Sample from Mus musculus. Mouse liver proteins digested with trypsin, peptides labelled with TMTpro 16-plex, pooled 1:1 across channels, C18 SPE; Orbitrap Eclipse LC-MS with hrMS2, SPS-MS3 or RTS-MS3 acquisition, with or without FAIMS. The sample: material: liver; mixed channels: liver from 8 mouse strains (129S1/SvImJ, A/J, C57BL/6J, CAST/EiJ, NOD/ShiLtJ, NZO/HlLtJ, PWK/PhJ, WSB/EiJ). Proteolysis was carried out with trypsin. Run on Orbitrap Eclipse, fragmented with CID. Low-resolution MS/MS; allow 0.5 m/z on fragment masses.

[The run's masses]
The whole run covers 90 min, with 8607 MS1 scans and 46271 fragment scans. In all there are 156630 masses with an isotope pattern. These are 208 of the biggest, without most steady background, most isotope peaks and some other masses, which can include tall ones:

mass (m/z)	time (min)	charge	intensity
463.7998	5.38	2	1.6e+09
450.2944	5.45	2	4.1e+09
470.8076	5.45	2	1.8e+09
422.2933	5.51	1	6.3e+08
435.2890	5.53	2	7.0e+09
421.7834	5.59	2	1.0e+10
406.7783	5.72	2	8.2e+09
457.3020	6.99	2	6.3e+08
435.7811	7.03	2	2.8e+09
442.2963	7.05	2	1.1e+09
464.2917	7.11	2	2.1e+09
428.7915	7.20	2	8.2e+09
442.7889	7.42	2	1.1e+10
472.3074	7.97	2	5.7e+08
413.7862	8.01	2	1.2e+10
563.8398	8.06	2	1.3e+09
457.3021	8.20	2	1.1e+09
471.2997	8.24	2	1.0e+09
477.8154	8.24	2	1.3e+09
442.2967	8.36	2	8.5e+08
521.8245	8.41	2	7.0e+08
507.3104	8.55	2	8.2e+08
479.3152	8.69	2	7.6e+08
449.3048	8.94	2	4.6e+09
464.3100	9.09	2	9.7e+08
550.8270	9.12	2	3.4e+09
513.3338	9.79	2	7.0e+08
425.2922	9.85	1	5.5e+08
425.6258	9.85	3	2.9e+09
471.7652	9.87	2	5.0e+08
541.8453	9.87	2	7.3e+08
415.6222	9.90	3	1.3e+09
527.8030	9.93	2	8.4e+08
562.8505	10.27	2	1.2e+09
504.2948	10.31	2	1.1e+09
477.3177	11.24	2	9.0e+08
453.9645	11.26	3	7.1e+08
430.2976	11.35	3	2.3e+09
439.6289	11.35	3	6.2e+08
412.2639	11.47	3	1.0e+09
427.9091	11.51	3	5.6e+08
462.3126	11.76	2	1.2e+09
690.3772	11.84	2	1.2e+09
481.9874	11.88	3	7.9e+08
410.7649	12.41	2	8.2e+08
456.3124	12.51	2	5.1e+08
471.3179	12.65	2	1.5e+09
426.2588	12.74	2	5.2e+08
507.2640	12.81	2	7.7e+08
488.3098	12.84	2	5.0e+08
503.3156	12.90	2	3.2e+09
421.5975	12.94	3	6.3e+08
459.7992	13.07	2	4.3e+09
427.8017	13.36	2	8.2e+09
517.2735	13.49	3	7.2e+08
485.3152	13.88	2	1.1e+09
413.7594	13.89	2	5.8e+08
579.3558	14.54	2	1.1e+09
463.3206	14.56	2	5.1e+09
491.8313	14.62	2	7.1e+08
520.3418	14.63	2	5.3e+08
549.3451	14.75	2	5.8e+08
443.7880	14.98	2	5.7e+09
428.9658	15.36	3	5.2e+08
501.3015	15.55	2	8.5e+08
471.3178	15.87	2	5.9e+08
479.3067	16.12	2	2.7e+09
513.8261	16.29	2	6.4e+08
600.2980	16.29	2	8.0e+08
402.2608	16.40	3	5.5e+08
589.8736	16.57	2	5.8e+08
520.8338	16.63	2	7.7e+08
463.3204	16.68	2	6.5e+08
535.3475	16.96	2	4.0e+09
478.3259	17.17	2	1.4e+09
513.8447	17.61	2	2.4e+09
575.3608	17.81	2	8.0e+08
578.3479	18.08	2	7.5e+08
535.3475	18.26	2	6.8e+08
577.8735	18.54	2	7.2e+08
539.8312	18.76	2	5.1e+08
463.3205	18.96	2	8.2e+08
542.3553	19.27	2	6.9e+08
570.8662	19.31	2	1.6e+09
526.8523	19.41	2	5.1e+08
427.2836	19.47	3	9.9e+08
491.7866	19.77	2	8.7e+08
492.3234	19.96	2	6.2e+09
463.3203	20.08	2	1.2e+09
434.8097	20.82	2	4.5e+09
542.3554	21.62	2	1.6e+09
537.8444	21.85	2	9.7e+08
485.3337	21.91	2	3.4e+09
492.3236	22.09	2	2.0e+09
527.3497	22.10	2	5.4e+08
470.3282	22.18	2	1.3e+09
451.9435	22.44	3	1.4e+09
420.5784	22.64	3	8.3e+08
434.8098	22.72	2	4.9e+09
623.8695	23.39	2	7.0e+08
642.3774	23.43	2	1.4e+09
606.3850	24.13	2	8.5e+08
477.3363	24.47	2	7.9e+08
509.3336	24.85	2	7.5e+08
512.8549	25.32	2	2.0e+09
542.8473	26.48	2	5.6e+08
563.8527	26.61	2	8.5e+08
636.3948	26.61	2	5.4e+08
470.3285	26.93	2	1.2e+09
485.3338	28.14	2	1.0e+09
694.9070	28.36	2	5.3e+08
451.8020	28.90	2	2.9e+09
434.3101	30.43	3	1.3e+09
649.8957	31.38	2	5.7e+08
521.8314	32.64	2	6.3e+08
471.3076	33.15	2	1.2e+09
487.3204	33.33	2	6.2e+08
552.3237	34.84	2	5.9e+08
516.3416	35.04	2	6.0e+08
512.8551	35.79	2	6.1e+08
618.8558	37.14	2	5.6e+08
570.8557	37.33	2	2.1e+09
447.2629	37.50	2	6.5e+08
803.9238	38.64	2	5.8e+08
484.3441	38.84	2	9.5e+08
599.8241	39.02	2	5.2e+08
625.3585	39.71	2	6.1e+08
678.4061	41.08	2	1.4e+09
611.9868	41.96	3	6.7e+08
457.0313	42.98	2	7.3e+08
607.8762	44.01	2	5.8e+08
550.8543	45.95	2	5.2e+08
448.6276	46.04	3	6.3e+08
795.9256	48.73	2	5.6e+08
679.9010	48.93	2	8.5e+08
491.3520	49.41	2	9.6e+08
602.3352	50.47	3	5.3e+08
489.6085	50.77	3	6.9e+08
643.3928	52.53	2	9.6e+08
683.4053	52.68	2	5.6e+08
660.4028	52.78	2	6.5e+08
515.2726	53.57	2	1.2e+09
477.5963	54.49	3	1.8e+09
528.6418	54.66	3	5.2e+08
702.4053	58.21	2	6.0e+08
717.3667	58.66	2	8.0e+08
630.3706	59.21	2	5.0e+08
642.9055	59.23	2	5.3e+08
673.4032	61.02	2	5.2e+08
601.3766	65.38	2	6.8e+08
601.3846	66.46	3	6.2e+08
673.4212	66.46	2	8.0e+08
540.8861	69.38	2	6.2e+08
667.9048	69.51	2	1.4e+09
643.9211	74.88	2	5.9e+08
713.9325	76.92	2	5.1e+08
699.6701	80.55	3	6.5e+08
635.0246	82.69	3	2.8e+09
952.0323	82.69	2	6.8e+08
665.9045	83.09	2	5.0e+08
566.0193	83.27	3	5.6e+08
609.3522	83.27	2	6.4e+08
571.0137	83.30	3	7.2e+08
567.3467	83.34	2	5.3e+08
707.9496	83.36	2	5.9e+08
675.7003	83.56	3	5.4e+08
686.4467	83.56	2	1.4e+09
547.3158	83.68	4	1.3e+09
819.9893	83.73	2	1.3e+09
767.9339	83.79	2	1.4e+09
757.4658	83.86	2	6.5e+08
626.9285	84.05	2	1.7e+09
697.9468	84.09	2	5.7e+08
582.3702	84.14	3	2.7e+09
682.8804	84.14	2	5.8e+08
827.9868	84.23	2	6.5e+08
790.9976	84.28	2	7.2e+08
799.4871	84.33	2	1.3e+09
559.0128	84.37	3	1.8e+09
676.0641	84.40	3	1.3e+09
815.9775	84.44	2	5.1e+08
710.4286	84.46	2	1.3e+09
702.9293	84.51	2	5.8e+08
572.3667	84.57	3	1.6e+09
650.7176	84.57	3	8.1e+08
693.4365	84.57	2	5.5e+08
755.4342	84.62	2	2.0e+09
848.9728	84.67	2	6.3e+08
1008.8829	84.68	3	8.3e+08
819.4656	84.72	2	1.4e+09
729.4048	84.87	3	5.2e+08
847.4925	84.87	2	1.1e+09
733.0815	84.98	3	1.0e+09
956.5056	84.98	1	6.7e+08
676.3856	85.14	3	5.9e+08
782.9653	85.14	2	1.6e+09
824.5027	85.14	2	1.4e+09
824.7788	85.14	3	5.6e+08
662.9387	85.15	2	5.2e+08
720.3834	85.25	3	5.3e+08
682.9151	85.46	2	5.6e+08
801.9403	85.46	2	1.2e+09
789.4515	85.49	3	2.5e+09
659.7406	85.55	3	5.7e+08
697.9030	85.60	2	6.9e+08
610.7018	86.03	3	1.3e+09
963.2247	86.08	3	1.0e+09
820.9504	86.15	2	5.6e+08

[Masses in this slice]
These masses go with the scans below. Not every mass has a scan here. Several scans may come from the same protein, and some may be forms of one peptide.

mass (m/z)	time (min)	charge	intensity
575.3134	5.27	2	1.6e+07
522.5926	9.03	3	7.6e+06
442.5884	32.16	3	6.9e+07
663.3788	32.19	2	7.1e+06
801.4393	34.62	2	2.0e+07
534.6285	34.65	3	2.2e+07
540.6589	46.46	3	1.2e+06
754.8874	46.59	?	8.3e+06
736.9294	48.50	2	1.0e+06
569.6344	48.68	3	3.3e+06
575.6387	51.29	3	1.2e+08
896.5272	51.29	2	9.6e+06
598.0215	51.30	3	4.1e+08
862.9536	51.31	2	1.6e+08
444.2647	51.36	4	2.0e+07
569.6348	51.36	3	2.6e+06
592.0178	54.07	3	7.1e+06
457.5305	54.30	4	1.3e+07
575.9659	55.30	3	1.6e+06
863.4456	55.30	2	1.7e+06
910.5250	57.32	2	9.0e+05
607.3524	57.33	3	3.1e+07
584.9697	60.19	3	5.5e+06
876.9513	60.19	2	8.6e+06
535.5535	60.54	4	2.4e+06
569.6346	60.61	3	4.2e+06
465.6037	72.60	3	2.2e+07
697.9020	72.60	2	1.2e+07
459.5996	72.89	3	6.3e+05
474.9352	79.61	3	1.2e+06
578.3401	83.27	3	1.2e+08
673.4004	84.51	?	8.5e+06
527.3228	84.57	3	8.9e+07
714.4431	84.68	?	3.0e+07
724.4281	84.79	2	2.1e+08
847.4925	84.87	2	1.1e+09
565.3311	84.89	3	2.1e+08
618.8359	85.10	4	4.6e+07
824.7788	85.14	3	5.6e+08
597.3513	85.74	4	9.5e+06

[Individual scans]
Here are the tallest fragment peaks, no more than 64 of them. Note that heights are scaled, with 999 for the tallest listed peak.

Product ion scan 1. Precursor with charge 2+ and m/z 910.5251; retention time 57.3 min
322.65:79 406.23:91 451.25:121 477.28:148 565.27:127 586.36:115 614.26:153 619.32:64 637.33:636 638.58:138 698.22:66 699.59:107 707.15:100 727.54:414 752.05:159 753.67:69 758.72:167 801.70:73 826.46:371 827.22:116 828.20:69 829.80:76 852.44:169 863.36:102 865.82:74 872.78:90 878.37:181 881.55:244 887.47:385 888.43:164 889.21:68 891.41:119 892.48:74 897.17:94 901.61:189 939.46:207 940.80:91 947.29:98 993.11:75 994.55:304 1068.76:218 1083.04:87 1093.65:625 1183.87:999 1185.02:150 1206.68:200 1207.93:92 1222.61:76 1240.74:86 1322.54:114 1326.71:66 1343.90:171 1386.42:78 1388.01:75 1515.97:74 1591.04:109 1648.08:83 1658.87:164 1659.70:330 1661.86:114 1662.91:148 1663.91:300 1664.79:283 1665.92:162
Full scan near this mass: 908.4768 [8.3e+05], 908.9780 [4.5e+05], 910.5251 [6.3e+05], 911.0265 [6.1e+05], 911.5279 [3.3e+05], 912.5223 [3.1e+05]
Marked peaks:
451.25 y1 +K(tmtpro)
637.33 y3 +GT(fo)
881.55 y5 +ED
994.55 y6 +L
1093.65 y7 +V
1206.68 y8 +I
1343.90 y9 +H
406.23 b1 +(tmtpro)-T
477.28 b2 +A
614.26 b3 +H
727.54 b4 +I
826.46 b5 +V
939.46 b6 +L
1068.76 b7 +E
1183.87 b8 +D
1240.74 b9 +G
619.32 y3-H2O
863.36 y5-H2O
1326.71 y9-NH3
1222.61 b9-H2O
586.36 a3
901.61 p-H2O++
1185.02 b8 M+1
Best candidate: (tmtpro)-TAHIVLEDGT(fo)K(tmtpro)
Match confidence: 90%
From: Carbamoyl-phosphate synthase [ammonia], mitochondrial (Cps1, Q8C196)

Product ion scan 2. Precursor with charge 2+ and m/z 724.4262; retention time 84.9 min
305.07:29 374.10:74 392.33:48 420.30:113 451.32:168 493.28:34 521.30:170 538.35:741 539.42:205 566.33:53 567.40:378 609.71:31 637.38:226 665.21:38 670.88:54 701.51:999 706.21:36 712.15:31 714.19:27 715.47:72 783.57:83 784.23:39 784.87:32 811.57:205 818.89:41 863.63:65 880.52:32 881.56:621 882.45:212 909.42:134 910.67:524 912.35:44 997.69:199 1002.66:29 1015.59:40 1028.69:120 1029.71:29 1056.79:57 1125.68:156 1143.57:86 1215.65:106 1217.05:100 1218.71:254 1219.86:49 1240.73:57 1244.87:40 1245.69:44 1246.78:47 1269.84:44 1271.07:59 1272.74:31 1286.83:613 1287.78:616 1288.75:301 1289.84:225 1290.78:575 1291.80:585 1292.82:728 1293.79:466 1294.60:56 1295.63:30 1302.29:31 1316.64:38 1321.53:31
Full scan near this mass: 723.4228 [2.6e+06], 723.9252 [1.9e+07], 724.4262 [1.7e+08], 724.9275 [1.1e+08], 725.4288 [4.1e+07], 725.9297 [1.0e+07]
Marked peaks:
451.32 y1 +K(tmtpro)
538.35 y2 +S
637.38 y3 +V
881.56 y5 +PF
1028.69 y6 +F
420.30 b1 +(tmtpro)-S(fo)
567.40 b2 +F
811.57 b4 +PF
910.67 b5 +V
997.69 b6 +S
521.30 y2-NH3
863.63 y5-H2O
392.33 a1
783.57 a4
715.47 p-H2O++
882.45 y5 M+1
1029.71 y6 M+1
Best candidate: (tmtpro)-S(fo)FPFVSK(tmtpro)
Match confidence: 85%
Alternative assignments: anything else (15%)
From: Carbamoyl-phosphate synthase [ammonia], mitochondrial (Cps1, Q8C196) (or a close relative)

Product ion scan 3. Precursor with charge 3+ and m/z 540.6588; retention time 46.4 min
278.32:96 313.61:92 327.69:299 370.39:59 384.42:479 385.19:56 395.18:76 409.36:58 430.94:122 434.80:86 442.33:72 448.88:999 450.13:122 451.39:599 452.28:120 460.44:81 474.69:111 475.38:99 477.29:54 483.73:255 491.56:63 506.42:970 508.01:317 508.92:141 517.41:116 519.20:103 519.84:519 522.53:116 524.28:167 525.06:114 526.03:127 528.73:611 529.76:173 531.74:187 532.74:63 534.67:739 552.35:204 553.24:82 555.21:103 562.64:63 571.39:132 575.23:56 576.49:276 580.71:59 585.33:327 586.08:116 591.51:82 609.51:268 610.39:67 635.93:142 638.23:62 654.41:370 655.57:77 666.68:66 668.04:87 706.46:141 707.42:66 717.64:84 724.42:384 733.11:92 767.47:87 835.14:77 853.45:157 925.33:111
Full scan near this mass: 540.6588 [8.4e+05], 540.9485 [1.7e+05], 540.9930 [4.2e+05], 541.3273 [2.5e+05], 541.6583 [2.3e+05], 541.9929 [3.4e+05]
Marked peaks:
451.39 y1 +K(tmtpro)
552.35 y2 +T
609.51 y3 +G
724.42 y4 +D
853.45 y5 +E
483.73 y6++ +L
442.33 b1 +(tmtpro)-H
278.32 b2++ +I
654.41 b3 +V
327.69 b3++
767.47 b4 +L
384.42 b4++
448.88 b5++ +E
506.42 b6++ +D
585.33 b8++ +GT
526.03 b7-H2O++
576.49 b8-H2O++
452.28 y1 M+1
553.24 y2 M+1
610.39 y3 M+1
655.57 b3 M+1
Best candidate: (tmtpro)-HIVLEDGTK(tmtpro)
Match confidence: 99%
From: Carbamoyl-phosphate synthase [ammonia], mitochondrial (Cps1, Q8C196)

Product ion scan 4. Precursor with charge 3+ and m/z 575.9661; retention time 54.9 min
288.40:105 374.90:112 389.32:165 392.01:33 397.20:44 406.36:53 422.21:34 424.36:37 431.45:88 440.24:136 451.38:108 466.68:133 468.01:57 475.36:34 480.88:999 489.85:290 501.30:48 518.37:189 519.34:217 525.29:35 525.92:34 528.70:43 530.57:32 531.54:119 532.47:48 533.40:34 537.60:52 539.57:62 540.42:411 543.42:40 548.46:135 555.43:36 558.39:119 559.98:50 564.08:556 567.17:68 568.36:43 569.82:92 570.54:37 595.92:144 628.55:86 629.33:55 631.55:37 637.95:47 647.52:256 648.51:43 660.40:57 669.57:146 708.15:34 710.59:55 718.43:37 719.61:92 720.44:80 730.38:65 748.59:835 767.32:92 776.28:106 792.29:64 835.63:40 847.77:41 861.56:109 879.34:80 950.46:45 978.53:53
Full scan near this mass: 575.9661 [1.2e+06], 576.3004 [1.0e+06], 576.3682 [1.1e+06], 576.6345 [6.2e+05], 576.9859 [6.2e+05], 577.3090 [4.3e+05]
Marked peaks:
288.40 y2 +LR
389.32 y3 +T
518.37 y4 +E
647.52 y5 +E
748.59 y6 +T
374.90 y6++
424.36 y7++ +V
468.01 y8++ +S
475.36 b2 +(tmtpro)-GL
440.24 b6++
978.53 b7 +V
489.85 b7++
540.42 b8++ +T
669.57 b10++ +EE
861.56 b6-H2O
431.45 b6-H2O++
480.88 b7-H2O++
531.54 b8-H2O++
595.92 b9-H2O++
648.51 y5 M+1
Best candidate: (tmtpro)-GLN(deam)SDSVTEETLR
Match confidence: 95%
From: Carbamoyl-phosphate synthase [ammonia], mitochondrial (Cps1, Q8C196)

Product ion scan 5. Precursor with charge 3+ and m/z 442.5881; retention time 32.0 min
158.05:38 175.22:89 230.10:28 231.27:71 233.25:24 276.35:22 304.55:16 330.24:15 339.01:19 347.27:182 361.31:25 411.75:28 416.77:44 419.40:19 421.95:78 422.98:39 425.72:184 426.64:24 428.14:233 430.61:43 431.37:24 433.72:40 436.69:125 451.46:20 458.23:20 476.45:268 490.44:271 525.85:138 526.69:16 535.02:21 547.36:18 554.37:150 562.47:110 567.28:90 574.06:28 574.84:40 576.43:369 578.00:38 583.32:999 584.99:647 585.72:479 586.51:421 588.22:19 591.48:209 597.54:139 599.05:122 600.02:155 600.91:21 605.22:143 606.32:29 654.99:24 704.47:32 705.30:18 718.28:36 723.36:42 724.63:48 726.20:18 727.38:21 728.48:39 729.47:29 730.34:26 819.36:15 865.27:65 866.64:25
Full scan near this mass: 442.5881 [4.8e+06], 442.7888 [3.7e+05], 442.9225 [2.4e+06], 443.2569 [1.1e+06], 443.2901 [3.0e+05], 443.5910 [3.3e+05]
Marked peaks:
175.22 y1 +R
276.35 y2 +T
347.27 y3 +A
476.45 y4 +E
605.22 y5 +E
718.28 y6 +L
231.27 b1++ +(tmtpro)-R
361.31 b3++ +FL
425.72 b4++ +E
490.44 b5++ +E
525.85 b6++ +A
576.43 b7++ +T
591.48 b2-NH3
704.47 b3-NH3
567.28 b7-H2O++
436.69 p-H2O+++
606.32 y5 M+1
705.30 b3-NH3 M+1
Best candidate: (tmtpro)-RFLEEATR
Match confidence: 99%
From: Carbamoyl-phosphate synthase [ammonia], mitochondrial (Cps1, Q8C196)

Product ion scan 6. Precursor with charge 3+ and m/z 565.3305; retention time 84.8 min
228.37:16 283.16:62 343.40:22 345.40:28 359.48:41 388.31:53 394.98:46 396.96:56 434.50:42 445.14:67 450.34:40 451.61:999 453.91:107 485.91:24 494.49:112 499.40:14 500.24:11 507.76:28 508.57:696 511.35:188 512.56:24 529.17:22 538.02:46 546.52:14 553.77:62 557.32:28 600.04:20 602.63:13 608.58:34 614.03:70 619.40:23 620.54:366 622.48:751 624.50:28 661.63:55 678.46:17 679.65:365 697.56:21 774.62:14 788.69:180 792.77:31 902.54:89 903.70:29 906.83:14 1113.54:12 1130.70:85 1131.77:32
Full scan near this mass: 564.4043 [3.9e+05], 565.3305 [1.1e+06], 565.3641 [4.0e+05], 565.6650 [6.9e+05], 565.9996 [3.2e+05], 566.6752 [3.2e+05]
Marked peaks:
451.61 y1 +K(tmtpro)
679.65 y3 +DL
792.77 y4 +L
396.96 y4++
906.83 y5 +N
453.91 y5++
538.02 y7++ +PA
620.54 b2 +(tmtpro)-EW
788.69 b4 +PA
394.98 b4++
902.54 b5 +N
508.57 b6++ +L
1130.70 b7 +D
622.48 b8++ +L
661.63 y3-H2O
445.14 y5-H2O++
529.17 y7-H2O++
903.70 b5 M+1
1131.77 b7 M+1
Best candidate: (tmtpro)-EWPANLDLK(tmtpro)
Match confidence: 99%
From: Carbamoyl-phosphate synthase [ammonia], mitochondrial (Cps1, Q8C196)

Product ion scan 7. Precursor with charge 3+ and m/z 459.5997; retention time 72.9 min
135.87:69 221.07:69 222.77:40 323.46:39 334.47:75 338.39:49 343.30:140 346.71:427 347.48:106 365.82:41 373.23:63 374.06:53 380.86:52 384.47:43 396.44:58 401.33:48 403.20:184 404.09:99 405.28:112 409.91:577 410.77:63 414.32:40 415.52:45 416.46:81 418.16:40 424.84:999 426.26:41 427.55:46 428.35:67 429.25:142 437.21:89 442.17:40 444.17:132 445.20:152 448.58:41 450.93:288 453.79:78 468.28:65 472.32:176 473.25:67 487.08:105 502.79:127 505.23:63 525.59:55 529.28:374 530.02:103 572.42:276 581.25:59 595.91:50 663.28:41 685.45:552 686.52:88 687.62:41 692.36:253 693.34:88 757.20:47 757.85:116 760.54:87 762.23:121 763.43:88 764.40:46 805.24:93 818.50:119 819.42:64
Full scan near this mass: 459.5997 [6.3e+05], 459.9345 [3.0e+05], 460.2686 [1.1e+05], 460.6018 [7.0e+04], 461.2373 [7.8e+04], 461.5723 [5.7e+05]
Marked peaks:
373.23 y3 +DT(-h2o)R
472.32 y4 +V
529.28 y5 +G
692.36 y6 +Y
346.71 y6++
403.20 y7++ +I
572.42 b3 +(tmtpro)-VPA
685.45 b4 +I
424.84 b5++ +Y
502.79 b7++ +GV
686.52 b4 M+1
693.34 y6 M+1
Best candidate: (tmtpro)-VPAIYGVDT(-h2o)R
Match confidence: 50%
Alternative assignments: (tmtpro)-VPAIYGVD(-h2o)TR (40%)
Same sequence; the site is what is uncertain.
From: Carbamoyl-phosphate synthase [ammonia], mitochondrial (Cps1, Q8C196)

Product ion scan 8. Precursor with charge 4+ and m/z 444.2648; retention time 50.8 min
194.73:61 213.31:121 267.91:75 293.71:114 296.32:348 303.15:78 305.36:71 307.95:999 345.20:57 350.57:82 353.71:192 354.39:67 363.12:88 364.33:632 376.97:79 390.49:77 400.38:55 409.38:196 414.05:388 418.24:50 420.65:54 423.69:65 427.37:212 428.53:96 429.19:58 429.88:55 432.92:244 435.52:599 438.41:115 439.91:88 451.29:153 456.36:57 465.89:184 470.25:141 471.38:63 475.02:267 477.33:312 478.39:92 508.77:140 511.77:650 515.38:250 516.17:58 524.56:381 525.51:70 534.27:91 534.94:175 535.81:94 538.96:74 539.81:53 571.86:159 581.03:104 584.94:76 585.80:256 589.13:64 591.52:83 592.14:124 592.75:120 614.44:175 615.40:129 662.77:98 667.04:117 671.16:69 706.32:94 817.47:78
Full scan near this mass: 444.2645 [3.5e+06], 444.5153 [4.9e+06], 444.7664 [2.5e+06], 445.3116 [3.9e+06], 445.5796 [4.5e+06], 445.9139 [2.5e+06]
Marked peaks: -
Best candidate: none found

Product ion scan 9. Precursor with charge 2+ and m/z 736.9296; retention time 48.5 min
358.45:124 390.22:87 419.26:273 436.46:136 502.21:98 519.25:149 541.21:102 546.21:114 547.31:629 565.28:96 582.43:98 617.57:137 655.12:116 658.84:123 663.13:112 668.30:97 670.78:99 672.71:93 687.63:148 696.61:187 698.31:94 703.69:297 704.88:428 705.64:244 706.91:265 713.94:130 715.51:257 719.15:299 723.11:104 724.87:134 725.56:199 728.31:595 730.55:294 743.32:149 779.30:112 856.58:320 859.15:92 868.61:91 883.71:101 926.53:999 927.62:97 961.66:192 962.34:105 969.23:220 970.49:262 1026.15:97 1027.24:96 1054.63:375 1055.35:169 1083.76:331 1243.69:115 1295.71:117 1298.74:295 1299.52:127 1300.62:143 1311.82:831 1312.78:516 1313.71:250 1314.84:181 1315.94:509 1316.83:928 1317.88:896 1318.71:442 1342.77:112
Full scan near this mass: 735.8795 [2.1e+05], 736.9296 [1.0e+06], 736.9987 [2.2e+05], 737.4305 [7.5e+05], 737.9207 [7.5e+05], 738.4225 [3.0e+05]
Marked peaks:
390.22 y3 +TNR
730.55 y6 +LNI
926.53 y8 +PV
1054.63 y9 +Q
419.26 b1 +(tmtpro)-N
547.31 b2 +Q
743.32 b4 +PV
856.58 b5 +L
970.49 b6 +N
1083.76 b7 +I
1298.74 b9 +TN
519.25 a2
715.51 a4
728.31 p-H2O++
927.62 y8 M+1
Best candidate: (tmtpro)-NQPVLNITNR
Match confidence: 99%
From: Carbamoyl-phosphate synthase [ammonia], mitochondrial (Cps1, Q8C196)

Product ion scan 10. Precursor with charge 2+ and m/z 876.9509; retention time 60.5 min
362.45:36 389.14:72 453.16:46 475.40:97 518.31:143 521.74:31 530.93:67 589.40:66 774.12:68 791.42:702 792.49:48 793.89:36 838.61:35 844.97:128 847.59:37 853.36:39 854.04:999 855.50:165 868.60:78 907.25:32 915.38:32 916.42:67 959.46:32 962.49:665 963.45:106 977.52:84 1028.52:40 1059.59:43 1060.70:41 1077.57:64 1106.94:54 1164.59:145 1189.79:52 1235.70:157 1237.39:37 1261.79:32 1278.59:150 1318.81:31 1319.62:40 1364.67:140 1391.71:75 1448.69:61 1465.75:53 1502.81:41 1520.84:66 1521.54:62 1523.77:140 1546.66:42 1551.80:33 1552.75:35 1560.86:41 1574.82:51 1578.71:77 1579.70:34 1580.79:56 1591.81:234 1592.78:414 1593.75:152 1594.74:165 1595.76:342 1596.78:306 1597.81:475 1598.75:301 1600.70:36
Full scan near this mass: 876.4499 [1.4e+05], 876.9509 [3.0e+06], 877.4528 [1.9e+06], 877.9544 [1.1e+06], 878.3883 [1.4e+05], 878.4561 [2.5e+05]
Marked peaks:
518.31 y4
962.49 y8
1077.57 y9 +D
1164.59 y10 +S
1278.59 y11 +N
1391.71 y12 +L
475.40 b2 +(tmtpro)-GL
589.40 b3 +N
791.42 b5 +SD
977.52 b7 +SV
1235.70 b9 +T(fo)E
1364.67 b10 +E
1465.75 b11 +T
1578.71 b12 +L
1059.59 y9-H2O
959.46 b7-H2O
1448.69 b11-NH3
1560.86 b12-H2O
792.49 b5 M+1
963.45 y8 M+1
1579.70 b12 M+1
Best candidate: (tmtpro)-GLNSDSVT(fo)EETLR
Match confidence: 85%
Alternative assignments: anything else (15%)
From: Carbamoyl-phosphate synthase [ammonia], mitochondrial (Cps1, Q8C196)

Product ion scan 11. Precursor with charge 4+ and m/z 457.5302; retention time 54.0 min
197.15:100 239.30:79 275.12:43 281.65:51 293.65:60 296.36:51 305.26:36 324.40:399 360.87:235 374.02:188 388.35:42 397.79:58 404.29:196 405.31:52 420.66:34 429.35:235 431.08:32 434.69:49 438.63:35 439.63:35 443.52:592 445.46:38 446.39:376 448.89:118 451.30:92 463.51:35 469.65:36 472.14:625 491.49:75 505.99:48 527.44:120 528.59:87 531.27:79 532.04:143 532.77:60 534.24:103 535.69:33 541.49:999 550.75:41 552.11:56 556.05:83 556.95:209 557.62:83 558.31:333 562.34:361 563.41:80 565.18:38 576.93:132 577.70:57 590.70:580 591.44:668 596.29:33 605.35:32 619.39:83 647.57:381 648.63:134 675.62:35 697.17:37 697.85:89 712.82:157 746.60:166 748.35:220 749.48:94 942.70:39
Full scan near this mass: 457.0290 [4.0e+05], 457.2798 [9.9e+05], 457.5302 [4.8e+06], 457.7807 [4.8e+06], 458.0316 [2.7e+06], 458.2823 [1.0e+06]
Marked peaks:
451.30 y1 +K(tmtpro)
534.24 y2 +T(-h2o)
324.40 y3++ +L
746.60 y4 +V
374.02 y4++
942.70 y6 +PV
472.14 y6++
360.87 y7+++ +H
446.39 y9+++ +QE
712.82 y10++ +S
404.29 b1 +(tmtpro)-V
619.39 b3 +SQ
748.35 b4 +E
443.52 b5++ +H
541.49 b7++ +PV
590.70 b8++ +V
647.57 y3 or b9++
405.31 b1 M+1
749.48 b4 M+1
Best candidate: (tmtpro)-VSQEHPVVLT(-h2o)K(tmtpro)
Match confidence: 85%
Alternative assignments: anything else (15%)
From: Carbamoyl-phosphate synthase [ammonia], mitochondrial (Cps1, Q8C196)

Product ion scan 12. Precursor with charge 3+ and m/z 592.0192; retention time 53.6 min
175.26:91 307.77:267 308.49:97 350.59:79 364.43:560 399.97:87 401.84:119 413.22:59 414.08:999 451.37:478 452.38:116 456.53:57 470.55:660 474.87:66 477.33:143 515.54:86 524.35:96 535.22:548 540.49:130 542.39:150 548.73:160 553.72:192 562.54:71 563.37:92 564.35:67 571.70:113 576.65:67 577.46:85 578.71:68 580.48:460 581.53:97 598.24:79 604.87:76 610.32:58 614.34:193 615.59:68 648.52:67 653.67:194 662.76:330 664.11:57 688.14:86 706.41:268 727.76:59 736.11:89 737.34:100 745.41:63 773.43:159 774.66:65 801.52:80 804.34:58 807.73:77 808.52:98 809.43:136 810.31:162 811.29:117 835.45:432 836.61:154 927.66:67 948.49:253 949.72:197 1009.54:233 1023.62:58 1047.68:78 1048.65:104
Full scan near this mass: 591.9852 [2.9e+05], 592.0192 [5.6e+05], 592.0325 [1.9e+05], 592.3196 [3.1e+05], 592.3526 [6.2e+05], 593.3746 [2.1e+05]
Marked peaks:
451.37 y1 +K(tmtpro)
706.41 y4 +DGT(-h2o)
835.45 y5 +E
948.49 y6 +L
474.87 y6++
1047.68 y7 +V
524.35 y7++
477.33 b2 +(tmtpro)-TA
614.34 b3 +H
307.77 b3++
364.43 b4++ +I
414.08 b5++ +V
470.55 b6++ +L
535.22 b7++ +E
662.76 b10++ +DGT(-h2o)
808.52 b5-H2O
452.38 y1 M+1
836.61 y5 M+1
Best candidate: (tmtpro)-TAHIVLEDGT(-h2o)K(tmtpro)
Match confidence: 50%
Alternative assignments: (tmtpro)-TAHIVLED(-h2o)GTK(tmtpro) (40%)
Same sequence; the site is what is uncertain.
From: Carbamoyl-phosphate synthase [ammonia], mitochondrial (Cps1, Q8C196)

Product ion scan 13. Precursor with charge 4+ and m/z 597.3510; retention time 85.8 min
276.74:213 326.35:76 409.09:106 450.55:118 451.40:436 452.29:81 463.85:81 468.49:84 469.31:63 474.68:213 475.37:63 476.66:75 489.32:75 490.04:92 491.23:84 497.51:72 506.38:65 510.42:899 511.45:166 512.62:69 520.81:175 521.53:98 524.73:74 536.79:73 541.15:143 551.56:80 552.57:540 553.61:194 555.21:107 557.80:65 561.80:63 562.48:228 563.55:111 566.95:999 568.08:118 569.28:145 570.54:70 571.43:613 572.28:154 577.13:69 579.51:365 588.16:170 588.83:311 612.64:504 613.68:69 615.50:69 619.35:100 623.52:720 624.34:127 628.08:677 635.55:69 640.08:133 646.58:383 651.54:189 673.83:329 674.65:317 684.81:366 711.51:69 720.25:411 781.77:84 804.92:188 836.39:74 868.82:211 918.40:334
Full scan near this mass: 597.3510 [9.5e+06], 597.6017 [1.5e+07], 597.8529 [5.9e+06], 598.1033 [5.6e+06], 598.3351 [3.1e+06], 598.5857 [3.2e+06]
Marked peaks:
451.40 y1 +K(tmtpro)
552.57 y2 +T
276.74 y2++
651.54 y3 +V
326.35 y3++
463.85 y5++ +FQ
571.43 y7++ +TN
628.08 y8++ +L
684.81 y9++ +L
720.25 y10++ +A
510.42 b8++
566.95 b9++ +L
623.52 b10++ +L
673.83 b11++ +T
868.82 b14++ +NFQ
918.40 b15++ +V
804.92 y12++ or b13++
452.29 y1 M+1
553.61 y2 M+1
Best candidate: (tmtpro)-TAVDSGIALLTNFQVTK(tmtpro)
Match confidence: 99%
From: Carbamoyl-phosphate synthase [ammonia], mitochondrial (Cps1, Q8C196)

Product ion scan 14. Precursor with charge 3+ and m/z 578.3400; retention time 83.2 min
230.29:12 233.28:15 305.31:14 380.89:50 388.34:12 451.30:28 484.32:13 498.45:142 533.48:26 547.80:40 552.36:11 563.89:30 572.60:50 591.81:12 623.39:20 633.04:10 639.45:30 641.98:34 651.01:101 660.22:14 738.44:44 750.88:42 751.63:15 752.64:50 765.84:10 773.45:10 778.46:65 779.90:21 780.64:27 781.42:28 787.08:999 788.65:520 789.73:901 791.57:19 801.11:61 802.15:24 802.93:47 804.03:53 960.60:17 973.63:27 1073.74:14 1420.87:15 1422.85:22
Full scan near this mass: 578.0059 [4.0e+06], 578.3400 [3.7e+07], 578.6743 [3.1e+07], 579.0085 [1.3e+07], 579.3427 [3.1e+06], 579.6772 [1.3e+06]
Marked peaks:
451.30 y1 +K(tmtpro)
639.45 y3 +ST
738.44 y4 +V
960.60 y6 +AE(na)
651.01 y9++ +NLI
773.45 b4
498.45 b6++ +AE(na)
547.80 b7++ +V
572.60 p-H2O+++
Best candidate: (tmtpro)-QNLIAEVSTK(tmtpro), carrying a sodium ion in place of a proton (+21.982 Da) at an undetermined site
Match confidence: 40%
Alternative assignments: anything else (60%)
From: Carbamoyl-phosphate synthase [ammonia], mitochondrial (Cps1, Q8C196), if the peptide is right

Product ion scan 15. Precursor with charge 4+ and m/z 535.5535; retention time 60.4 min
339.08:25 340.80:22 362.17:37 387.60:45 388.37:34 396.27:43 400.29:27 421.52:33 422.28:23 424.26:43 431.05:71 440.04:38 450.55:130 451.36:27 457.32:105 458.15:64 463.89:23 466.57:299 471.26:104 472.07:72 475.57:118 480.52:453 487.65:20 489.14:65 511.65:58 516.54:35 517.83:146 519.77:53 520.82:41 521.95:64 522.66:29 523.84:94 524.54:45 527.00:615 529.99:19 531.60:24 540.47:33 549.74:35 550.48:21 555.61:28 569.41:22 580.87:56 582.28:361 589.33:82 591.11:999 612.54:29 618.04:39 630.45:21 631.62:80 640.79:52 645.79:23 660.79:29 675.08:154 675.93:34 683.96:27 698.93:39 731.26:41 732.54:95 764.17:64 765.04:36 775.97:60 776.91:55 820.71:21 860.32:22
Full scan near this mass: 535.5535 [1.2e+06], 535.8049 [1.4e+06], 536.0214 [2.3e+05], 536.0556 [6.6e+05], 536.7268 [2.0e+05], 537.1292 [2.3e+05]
Marked peaks:
582.28 y7++
631.62 y8++ +V
675.08 y9++ +S
450.55 y9+++
732.54 y10++ +D
517.83 y11+++ +S
362.17 b1 +(tmtpro)-G
589.33 b3 +LN
457.32 b2-H2O
480.52 b7-H2O++
Best candidate: (tmtpro)-GLNSDSVTEET(-h2o)LRK(tmtpro)
Match confidence: 40%
Alternative assignments: (tmtpro)-GLNSDSVTEE(-h2o)TLRK(tmtpro) (20%); (tmtpro)-GLNSDSVT(-h2o)EETLRK(tmtpro) (10%); (tmtpro)-GLNSDS(-h2o)VTEETLRK(tmtpro) (5%); anything else (25%)
Same sequence; the site is what is uncertain.
From: Carbamoyl-phosphate synthase [ammonia], mitochondrial (Cps1, Q8C196), if the peptide is right

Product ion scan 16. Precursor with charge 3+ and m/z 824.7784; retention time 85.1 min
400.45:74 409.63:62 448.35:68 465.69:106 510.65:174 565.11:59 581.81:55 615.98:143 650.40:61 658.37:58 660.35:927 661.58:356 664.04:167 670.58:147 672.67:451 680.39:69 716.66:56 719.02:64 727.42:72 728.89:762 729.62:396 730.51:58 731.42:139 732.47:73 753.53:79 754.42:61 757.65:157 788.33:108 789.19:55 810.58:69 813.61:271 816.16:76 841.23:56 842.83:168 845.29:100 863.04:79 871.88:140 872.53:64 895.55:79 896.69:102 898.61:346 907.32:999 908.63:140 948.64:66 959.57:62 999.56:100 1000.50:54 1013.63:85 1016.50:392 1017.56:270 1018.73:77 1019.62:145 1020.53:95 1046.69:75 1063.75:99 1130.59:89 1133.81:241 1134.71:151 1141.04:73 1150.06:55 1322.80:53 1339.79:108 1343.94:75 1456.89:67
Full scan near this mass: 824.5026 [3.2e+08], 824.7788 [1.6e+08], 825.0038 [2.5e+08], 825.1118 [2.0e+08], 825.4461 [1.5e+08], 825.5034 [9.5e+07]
Marked peaks:
448.35 y4
660.35 y6 +PD
731.42 y7 +A
788.33 y8 +G
845.29 y9 +G
959.57 y10 +N
1016.50 y11 +G
1339.79 y14 +PII
670.58 y14++
727.42 y15++ +N
948.64 b6
1019.62 b7 +A
615.98 b9++ +NP
1343.94 b10 +I
672.67 b10++
1456.89 b11 +I
728.89 b11++
757.65 b12++ +G
842.83 b14++ +NG
871.88 b15++ +G
907.32 b16++ +A
1063.75 b19++ +PDT
732.47 y7 M+1
789.19 y8 M+1
1017.56 y11 M+1
1020.53 b7 M+1
Best candidate: (tmtpro)-GQILTMANPIIGNGGAPDTTAR
Match confidence: 99%
From: Carbamoyl-phosphate synthase [ammonia], mitochondrial (Cps1, Q8C196)

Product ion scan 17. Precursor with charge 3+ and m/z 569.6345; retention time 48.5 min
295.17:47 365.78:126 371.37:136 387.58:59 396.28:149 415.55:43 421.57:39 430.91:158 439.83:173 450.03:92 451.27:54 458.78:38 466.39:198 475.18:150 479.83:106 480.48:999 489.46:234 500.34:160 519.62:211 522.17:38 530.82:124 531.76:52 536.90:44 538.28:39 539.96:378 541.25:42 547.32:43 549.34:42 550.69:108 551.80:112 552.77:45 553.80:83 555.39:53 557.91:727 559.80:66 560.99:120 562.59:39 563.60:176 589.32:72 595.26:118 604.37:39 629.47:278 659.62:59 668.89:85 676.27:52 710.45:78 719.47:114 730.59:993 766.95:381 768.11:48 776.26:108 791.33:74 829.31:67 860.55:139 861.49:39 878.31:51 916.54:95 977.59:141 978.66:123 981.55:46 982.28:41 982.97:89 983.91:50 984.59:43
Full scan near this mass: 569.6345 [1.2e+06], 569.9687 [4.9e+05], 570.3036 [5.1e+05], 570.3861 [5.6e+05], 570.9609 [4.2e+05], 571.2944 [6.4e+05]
Compared with scan 4, the neutral mass is about 18.99 Da lighter. Recurring here: scan 4's b6++, b7++ and b8++. Shifted by that mass, divided by the ion's charge: scan 4's y6++ to 365.78, y8++ to 458.78.
Marked peaks:
371.37 y3 +T(-h2o)LR
500.34 y4 +E
629.47 y5 +E
730.59 y6 +T
365.78 y6++
415.55 y7++ +V
916.54 y8 +S
458.78 y8++
559.80 y10++ +SD
589.32 b3 +(tmtpro)-GLN
439.83 b6++ +SDS
977.59 b7 +V
489.46 b7++
539.96 b8++ +T
604.37 b9++ +E
668.89 b10++ +E
710.45 b11++ +T(-h2o)
766.95 b12++ +L
450.03 y8-H2O++
860.55 b6-H2O
430.91 b6-H2O++
480.48 b7-H2O++
530.82 b8-H2O++
861.49 b6-H2O M+1
Best candidate: (tmtpro)-GLNSDSVTEET(-h2o)LR
Match confidence: 85%
Alternative assignments: anything else (15%)
From: Carbamoyl-phosphate synthase [ammonia], mitochondrial (Cps1, Q8C196)

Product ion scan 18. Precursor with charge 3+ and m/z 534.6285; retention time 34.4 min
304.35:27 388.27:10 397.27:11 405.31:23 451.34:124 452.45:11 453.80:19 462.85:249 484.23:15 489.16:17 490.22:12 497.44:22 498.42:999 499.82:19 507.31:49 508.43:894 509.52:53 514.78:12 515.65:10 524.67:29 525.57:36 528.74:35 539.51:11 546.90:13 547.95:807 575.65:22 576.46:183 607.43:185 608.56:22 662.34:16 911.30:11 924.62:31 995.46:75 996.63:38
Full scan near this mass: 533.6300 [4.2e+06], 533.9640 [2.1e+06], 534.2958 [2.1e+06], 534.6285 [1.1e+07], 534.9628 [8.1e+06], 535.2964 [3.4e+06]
Marked peaks:
451.34 y1 +K(tmtpro)
508.43 y2 +G
607.43 y3 +V
304.35 y3++
662.34 b3 +(tmtpro)-EVE
405.31 b4++ +M(ox)
924.62 b5 +D
462.85 b5++
995.46 b6 +A
498.42 b6++
547.95 b7++ +V
576.46 b8++ +G
528.74 p-H2O+++
452.45 y1 M+1
509.52 y2 M+1
608.56 y3 M+1
996.63 b6 M+1
Best candidate: (tmtpro)-EVEM(ox)DAVGK(tmtpro)
Match confidence: 99%
From: Carbamoyl-phosphate synthase [ammonia], mitochondrial (Cps1, Q8C196)

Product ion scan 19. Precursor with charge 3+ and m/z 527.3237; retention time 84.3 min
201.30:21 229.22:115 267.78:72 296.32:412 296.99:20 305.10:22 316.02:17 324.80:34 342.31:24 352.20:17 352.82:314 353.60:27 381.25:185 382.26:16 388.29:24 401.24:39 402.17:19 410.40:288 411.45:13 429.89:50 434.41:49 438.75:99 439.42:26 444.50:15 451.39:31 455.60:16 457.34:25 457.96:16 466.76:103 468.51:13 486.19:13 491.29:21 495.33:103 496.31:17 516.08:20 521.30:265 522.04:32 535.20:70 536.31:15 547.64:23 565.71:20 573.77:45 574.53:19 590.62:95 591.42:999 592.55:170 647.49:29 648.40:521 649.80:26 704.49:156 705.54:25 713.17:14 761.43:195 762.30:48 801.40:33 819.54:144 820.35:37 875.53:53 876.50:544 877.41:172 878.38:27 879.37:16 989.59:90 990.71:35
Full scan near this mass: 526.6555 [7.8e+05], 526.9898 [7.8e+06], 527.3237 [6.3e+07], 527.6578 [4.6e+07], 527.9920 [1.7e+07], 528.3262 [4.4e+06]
Marked peaks:
451.39 y1 +K(tmtpro)
267.78 y2++ +T(-h2o)
591.42 y3 +G
296.32 y3++
704.49 y4 +L
352.82 y4++
819.54 y5 +D
410.40 y5++
466.76 y6++ +I
535.20 b2 +(tmtpro)-ET
648.40 b3 +L
761.43 b4 +I
381.25 b4++
876.50 b5 +D
438.75 b5++
989.59 b6 +L
495.33 b6++
401.24 y5-H2O++
429.89 b5-H2O++
521.30 p-H2O+++
536.31 b2 M+1
592.55 y3 M+1
705.54 y4 M+1
762.30 b4 M+1
820.35 y5 M+1
877.41 b5 M+1
990.71 b6 M+1
Best candidate: (tmtpro)-ETLIDLGT(-h2o)K(tmtpro)
Match confidence: 90%
From: Carbamoyl-phosphate synthase [ammonia], mitochondrial (Cps1, Q8C196)

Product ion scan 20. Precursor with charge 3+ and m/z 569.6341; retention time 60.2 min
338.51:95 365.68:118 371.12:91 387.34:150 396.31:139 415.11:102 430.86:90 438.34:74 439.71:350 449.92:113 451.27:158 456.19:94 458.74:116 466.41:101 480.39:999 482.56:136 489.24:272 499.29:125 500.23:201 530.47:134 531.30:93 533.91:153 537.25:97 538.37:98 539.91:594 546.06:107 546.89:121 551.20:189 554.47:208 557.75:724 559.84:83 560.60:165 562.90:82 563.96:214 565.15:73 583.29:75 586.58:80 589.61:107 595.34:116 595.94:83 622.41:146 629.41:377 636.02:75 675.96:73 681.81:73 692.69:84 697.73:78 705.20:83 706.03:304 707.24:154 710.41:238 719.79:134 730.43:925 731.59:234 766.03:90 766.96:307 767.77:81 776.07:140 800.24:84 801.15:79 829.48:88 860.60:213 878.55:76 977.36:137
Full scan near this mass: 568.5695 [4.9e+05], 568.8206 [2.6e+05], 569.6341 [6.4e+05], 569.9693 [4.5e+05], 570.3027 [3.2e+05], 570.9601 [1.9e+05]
The same precursor as scan 17, but 12 min later. The peaks in common include scan 17's b12++, y3, y4, y5, y6, y6++, y8++ and y10++.
Marked peaks:
371.12 y3 +T(-h2o)LR
500.23 y4 +E
629.41 y5 +E
730.43 y6 +T
365.68 y6++
829.48 y7 +V
458.74 y8++ +S
559.84 y10++ +SD
878.55 b6
439.71 b6++
489.24 b7++ +V
539.91 b8++ +T
710.41 b11++ +EET(-h2o)
766.96 b12++ +L
480.39 b7-H2O++
563.96 p-H2O+++
731.59 y6 M+1
Best candidate: (tmtpro)-GLNSDSVTEET(-h2o)LR
Match confidence: 65%
Alternative assignments: (tmtpro)-GLNSDSVTEE(-h2o)TLR (10%); (tmtpro)-GLNSDSVTE(-h2o)ETLR (10%); anything else (15%)
Same sequence; the site is what is uncertain.
From: Carbamoyl-phosphate synthase [ammonia], mitochondrial (Cps1, Q8C196)

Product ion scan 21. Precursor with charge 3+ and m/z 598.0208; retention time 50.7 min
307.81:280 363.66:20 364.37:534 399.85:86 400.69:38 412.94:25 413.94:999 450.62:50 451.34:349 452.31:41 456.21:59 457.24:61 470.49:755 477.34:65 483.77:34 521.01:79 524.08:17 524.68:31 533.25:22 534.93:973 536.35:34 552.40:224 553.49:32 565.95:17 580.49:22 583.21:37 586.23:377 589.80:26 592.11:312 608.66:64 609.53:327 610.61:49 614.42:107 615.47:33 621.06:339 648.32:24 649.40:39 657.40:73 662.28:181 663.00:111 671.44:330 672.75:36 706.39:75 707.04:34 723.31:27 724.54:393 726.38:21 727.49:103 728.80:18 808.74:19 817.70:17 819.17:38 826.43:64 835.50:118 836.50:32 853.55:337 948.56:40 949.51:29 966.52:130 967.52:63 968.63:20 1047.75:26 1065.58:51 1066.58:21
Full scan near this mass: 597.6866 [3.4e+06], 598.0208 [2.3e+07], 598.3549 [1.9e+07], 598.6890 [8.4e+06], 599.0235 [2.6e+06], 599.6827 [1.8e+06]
Compared with scan 1, the neutral mass is about 28.00 Da lighter. Recurring here: that scan's b2, b3, b4 and y1. Shifted by that mass: that scan's y3 to 609.53, y5 to 853.55, y6 to 966.52, y7 to 1065.58.
Marked peaks:
451.34 y1 +K(tmtpro)
552.40 y2 +T
609.53 y3 +G
724.54 y4 +D
853.55 y5 +E
966.52 y6 +L
483.77 y6++
1065.58 y7 +V
533.25 y7++
589.80 y8++ +I
477.34 b2 +(tmtpro)-TA
614.42 b3 +H
307.81 b3++
727.49 b4 +I
364.37 b4++
413.94 b5++ +V
470.49 b6++ +L
534.93 b7++ +E
621.06 b9++ +DG
671.44 b10++ +T
835.50 y5-H2O
948.56 y6-H2O
662.28 b10-H2O++
592.11 p-H2O+++
452.31 y1 M+1
553.49 y2 M+1
610.61 y3 M+1
615.47 b3 M+1
967.52 y6 M+1
1066.58 y7 M+1
Best candidate: (tmtpro)-TAHIVLEDGTK(tmtpro)
Match confidence: 99%
From: Carbamoyl-phosphate synthase [ammonia], mitochondrial (Cps1, Q8C196)

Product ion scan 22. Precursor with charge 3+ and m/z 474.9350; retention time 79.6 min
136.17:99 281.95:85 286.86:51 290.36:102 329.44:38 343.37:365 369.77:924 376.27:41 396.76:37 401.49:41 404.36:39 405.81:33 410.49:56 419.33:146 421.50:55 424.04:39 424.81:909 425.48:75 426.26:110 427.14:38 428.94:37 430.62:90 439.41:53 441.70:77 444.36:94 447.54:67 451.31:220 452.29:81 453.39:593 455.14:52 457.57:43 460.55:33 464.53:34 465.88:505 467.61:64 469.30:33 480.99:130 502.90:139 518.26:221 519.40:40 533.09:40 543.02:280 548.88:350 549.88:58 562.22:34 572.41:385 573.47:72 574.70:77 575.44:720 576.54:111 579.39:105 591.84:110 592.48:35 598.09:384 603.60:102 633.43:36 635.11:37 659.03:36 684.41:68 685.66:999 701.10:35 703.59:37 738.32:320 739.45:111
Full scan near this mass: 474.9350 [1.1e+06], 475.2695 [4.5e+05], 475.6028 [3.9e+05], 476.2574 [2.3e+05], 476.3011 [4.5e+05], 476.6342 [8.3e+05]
Marked peaks:
419.33 y3 +DT(fo)R
518.26 y4 +V
575.44 y5 +G
738.32 y6 +Y
369.77 y6++
426.26 y7++ +I
404.36 b1 +(tmtpro)-V
572.41 b3 +PA
685.66 b4 +I
424.81 b5++ +Y
453.39 b6++ +G
502.90 b7++ +V
444.36 b6-H2O++
376.27 a1
136.17 Imm-Y
519.40 y4 M+1
573.47 b3 M+1
576.54 y5 M+1
739.45 y6 M+1
Best candidate: (tmtpro)-VPAIYGVDT(fo)R
Match confidence: 85%
Alternative assignments: anything else (15%)
From: Carbamoyl-phosphate synthase [ammonia], mitochondrial (Cps1, Q8C196)

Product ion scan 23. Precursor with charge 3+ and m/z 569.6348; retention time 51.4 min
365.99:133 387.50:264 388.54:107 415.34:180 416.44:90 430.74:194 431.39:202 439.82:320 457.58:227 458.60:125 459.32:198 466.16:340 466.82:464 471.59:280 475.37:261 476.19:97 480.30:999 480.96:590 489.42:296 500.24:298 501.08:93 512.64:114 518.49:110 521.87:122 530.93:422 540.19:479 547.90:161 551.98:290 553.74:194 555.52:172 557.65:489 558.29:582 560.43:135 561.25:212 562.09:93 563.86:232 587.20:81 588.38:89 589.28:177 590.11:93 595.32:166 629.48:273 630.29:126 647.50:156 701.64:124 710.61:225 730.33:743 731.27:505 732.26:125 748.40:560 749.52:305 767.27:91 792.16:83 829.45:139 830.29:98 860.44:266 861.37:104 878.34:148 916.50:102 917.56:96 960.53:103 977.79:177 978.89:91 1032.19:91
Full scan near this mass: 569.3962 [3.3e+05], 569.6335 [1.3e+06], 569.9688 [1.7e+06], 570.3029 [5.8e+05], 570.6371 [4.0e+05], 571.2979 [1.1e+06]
Marked peaks: -
Best candidate: not identified

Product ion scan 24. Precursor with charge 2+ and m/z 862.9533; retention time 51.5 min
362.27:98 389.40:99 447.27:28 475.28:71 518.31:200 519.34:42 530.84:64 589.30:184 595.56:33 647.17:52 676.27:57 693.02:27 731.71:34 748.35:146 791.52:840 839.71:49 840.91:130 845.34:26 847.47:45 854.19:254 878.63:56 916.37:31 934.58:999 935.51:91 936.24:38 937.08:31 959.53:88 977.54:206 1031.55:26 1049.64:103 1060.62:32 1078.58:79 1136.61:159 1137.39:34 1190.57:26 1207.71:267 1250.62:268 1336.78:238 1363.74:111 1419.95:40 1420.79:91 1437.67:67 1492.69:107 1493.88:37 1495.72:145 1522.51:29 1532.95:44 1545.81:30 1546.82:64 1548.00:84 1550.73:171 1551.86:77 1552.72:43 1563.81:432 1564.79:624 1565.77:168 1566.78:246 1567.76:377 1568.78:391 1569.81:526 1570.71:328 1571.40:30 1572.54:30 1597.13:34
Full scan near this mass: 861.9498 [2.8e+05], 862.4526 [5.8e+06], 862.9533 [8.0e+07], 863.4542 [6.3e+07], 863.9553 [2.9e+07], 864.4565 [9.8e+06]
Relative to scan 4, the neutral mass is about 0.98 Da lighter. The peaks in common include scan 4's b2, y3, y4 and y6.
Marked peaks:
389.40 y3 +TLR
518.31 y4 +E
748.35 y6 +TE
847.47 y7 +V
934.58 y8 +S
1049.64 y9 +D
1136.61 y10 +S
1250.62 y11 +N
1363.74 y12 +L
362.27 b1 +(tmtpro)-G
475.28 b2 +L
589.30 b3 +N
791.52 b5 +SD
878.63 b6 +S
977.54 b7 +V
1078.58 b8 +T
1207.71 b9 +E
1336.78 b10 +E
1437.67 b11 +T
1550.73 b12 +L
1031.55 y9-H2O
959.53 b7-H2O
1060.62 b8-H2O
1190.57 b9-NH3
1420.79 b11-NH3
1532.95 b12-H2O
447.27 a2
854.19 p-H2O++
519.34 y4 M+1
935.51 y8 M+1
1551.86 b12 M+1
Best candidate: (tmtpro)-GLNSDSVTEETLR
Match confidence: 99%
From: Carbamoyl-phosphate synthase [ammonia], mitochondrial (Cps1, Q8C196)

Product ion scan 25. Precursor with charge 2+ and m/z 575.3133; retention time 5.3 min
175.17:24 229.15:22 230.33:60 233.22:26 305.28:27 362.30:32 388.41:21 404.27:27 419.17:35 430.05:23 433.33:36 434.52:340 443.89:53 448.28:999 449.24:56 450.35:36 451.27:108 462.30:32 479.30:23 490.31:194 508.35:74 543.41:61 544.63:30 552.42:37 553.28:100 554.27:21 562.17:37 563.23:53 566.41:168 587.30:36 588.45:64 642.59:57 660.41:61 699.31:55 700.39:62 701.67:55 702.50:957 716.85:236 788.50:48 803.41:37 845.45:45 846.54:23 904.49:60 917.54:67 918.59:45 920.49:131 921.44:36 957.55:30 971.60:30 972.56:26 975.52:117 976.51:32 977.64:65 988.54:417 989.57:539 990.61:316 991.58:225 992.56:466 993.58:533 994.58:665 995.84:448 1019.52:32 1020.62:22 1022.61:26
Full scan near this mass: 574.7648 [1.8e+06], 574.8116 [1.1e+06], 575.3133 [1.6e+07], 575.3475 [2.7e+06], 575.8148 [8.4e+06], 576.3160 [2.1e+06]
Relative to scan 16, this peptide measures about 1322.70 Da lighter. The peaks in common include that scan's y4, y6 and y8.
Marked peaks:
175.17 y1 +R
448.28 y4 +TTA
563.23 y5 +D
660.41 y6 +P
788.50 y8 +GA
362.30 b1 +(tmtpro)-G
490.31 b3 +GA
587.30 b4 +P
702.50 b5 +D
803.41 b6 +T
904.49 b7 +T
975.52 b8 +A
229.15 y2-NH3
957.55 b8-H2O
462.30 a3
566.41 p-H2O++
449.24 y4 M+1
976.51 b8 M+1
Best candidate: (tmtpro)-GGAPDTTAR
Match confidence: 99%
From: Carbamoyl-phosphate synthase [ammonia], mitochondrial (Cps1, Q8C196)

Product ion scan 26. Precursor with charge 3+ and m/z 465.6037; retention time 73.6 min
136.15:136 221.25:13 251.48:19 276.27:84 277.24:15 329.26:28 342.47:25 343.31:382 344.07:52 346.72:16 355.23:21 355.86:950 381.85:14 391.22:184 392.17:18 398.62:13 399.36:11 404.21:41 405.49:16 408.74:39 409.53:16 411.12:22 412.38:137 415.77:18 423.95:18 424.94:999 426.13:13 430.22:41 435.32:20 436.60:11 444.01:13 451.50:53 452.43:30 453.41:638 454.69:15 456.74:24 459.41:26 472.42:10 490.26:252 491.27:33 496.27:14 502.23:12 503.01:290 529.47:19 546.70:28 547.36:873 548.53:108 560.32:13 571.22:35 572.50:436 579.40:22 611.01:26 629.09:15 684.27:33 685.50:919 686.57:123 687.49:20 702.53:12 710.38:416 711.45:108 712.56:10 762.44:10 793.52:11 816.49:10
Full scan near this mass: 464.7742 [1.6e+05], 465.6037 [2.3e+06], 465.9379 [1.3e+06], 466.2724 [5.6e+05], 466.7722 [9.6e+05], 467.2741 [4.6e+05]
Compared with scan 22, this peptide measures about 27.99 Da lighter. Recurring here: scan 22's b3, b4, b5++, b6++ and b7++. Moved by the same mass, divided by the ion's charge: that scan's y3 to 391.22, y4 to 490.26, y5 to 547.36, y6 to 710.38, y6++ to 355.86.
Marked peaks:
276.27 y2 +TR
391.22 y3 +D
490.26 y4 +V
547.36 y5 +G
710.38 y6 +Y
355.86 y6++
412.38 y7++ +I
572.50 b3 +(tmtpro)-VPA
685.50 b4 +I
343.31 b4++
424.94 b5++ +Y
453.41 b6++ +G
503.01 b7++ +V
611.01 b9++ +DT
136.15 Imm-Y
392.17 y3 M+1
491.27 y4 M+1
548.53 y5 M+1
686.57 b4 M+1
711.45 y6 M+1
Best candidate: (tmtpro)-VPAIYGVDTR
Match confidence: 99%
From: Carbamoyl-phosphate synthase [ammonia], mitochondrial (Cps1, Q8C196)

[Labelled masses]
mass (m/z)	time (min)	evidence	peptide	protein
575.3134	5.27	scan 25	(tmtpro)-GGAPDTTAR	Cps1
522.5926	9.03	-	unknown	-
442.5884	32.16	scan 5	(tmtpro)-RFLEEATR	Cps1
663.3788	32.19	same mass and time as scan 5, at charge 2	(tmtpro)-RFLEEATR	Cps1
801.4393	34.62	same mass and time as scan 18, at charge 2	(tmtpro)-EVEM(ox)DAVGK(tmtpro)	Cps1
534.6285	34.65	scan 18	(tmtpro)-EVEM(ox)DAVGK(tmtpro)	Cps1
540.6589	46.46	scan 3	(tmtpro)-HIVLEDGTK(tmtpro)	Cps1
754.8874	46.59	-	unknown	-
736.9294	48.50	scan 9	(tmtpro)-NQPVLNITNR	Cps1
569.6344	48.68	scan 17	(tmtpro)-GLNSDSVTEET(-h2o)LR	Cps1
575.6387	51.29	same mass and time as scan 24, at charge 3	(tmtpro)-GLNSDSVTEETLR	Cps1
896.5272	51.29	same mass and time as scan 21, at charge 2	(tmtpro)-TAHIVLEDGTK(tmtpro)	Cps1
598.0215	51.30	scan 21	(tmtpro)-TAHIVLEDGTK(tmtpro)	Cps1
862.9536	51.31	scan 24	(tmtpro)-GLNSDSVTEETLR	Cps1
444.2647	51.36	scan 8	unknown	-
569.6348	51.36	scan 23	unknown	-
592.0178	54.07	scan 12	(tmtpro)-TAHIVLEDGT(-h2o)K(tmtpro) (site uncertain)	Cps1
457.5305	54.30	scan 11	(tmtpro)-VSQEHPVVLT(-h2o)K(tmtpro)	Cps1
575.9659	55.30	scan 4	(tmtpro)-GLN(deam)SDSVTEETLR	Cps1
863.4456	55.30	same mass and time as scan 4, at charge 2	(tmtpro)-GLN(deam)SDSVTEETLR	Cps1
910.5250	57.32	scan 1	(tmtpro)-TAHIVLEDGT(fo)K(tmtpro)	Cps1
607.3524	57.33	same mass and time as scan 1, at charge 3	(tmtpro)-TAHIVLEDGT(fo)K(tmtpro)	Cps1
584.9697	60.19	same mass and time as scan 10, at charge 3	(tmtpro)-GLNSDSVT(fo)EETLR	Cps1
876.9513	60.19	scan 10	(tmtpro)-GLNSDSVT(fo)EETLR	Cps1
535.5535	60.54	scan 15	(tmtpro)-GLNSDSVTEET(-h2o)LRK(tmtpro) (only a guess)	Cps1, if the peptide is right
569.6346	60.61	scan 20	(tmtpro)-GLNSDSVTEET(-h2o)LR (site uncertain)	Cps1
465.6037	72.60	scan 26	(tmtpro)-VPAIYGVDTR	Cps1
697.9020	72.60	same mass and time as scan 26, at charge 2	(tmtpro)-VPAIYGVDTR	Cps1
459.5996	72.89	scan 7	(tmtpro)-VPAIYGVDT(-h2o)R (site uncertain)	Cps1
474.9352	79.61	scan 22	(tmtpro)-VPAIYGVDT(fo)R	Cps1
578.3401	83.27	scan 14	(tmtpro)-QNLIAEVSTK(tmtpro) and a sodium ion in place of a proton (+21.982 Da), position not fixed by the fragments (only a guess)	Cps1, if the peptide is right
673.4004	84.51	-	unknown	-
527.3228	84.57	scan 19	(tmtpro)-ETLIDLGT(-h2o)K(tmtpro)	Cps1
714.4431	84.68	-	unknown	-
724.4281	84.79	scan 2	(tmtpro)-S(fo)FPFVSK(tmtpro)	Cps1 (or a close relative)
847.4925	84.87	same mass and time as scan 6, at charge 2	(tmtpro)-EWPANLDLK(tmtpro)	Cps1
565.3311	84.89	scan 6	(tmtpro)-EWPANLDLK(tmtpro)	Cps1
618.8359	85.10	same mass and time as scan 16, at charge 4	(tmtpro)-GQILTMANPIIGNGGAPDTTAR	Cps1
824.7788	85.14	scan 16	(tmtpro)-GQILTMANPIIGNGGAPDTTAR	Cps1
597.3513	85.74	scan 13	(tmtpro)-TAVDSGIALLTNFQVTK(tmtpro)	Cps1

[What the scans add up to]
- Scans 1, 2, 3, 4, 5, 6, 7, 9, 10, 11, 12, 13, 16, 17, 18, 19, 20, 21, 22, 24, 25 and 26: 14 peptides of Carbamoyl-phosphate synthase [ammonia], mitochondrial (Cps1, Q8C196). These scans cover residues 45-55, 91-112, 158-167, 319-328, 604-612, 832-840, 893-905, 1150-1168, 1175-1183, 1263-1269 and 1455-1471 of its 1500 residues. 1 of the peptides could also come from a close relative. Scans 14 and 15 may belong here too.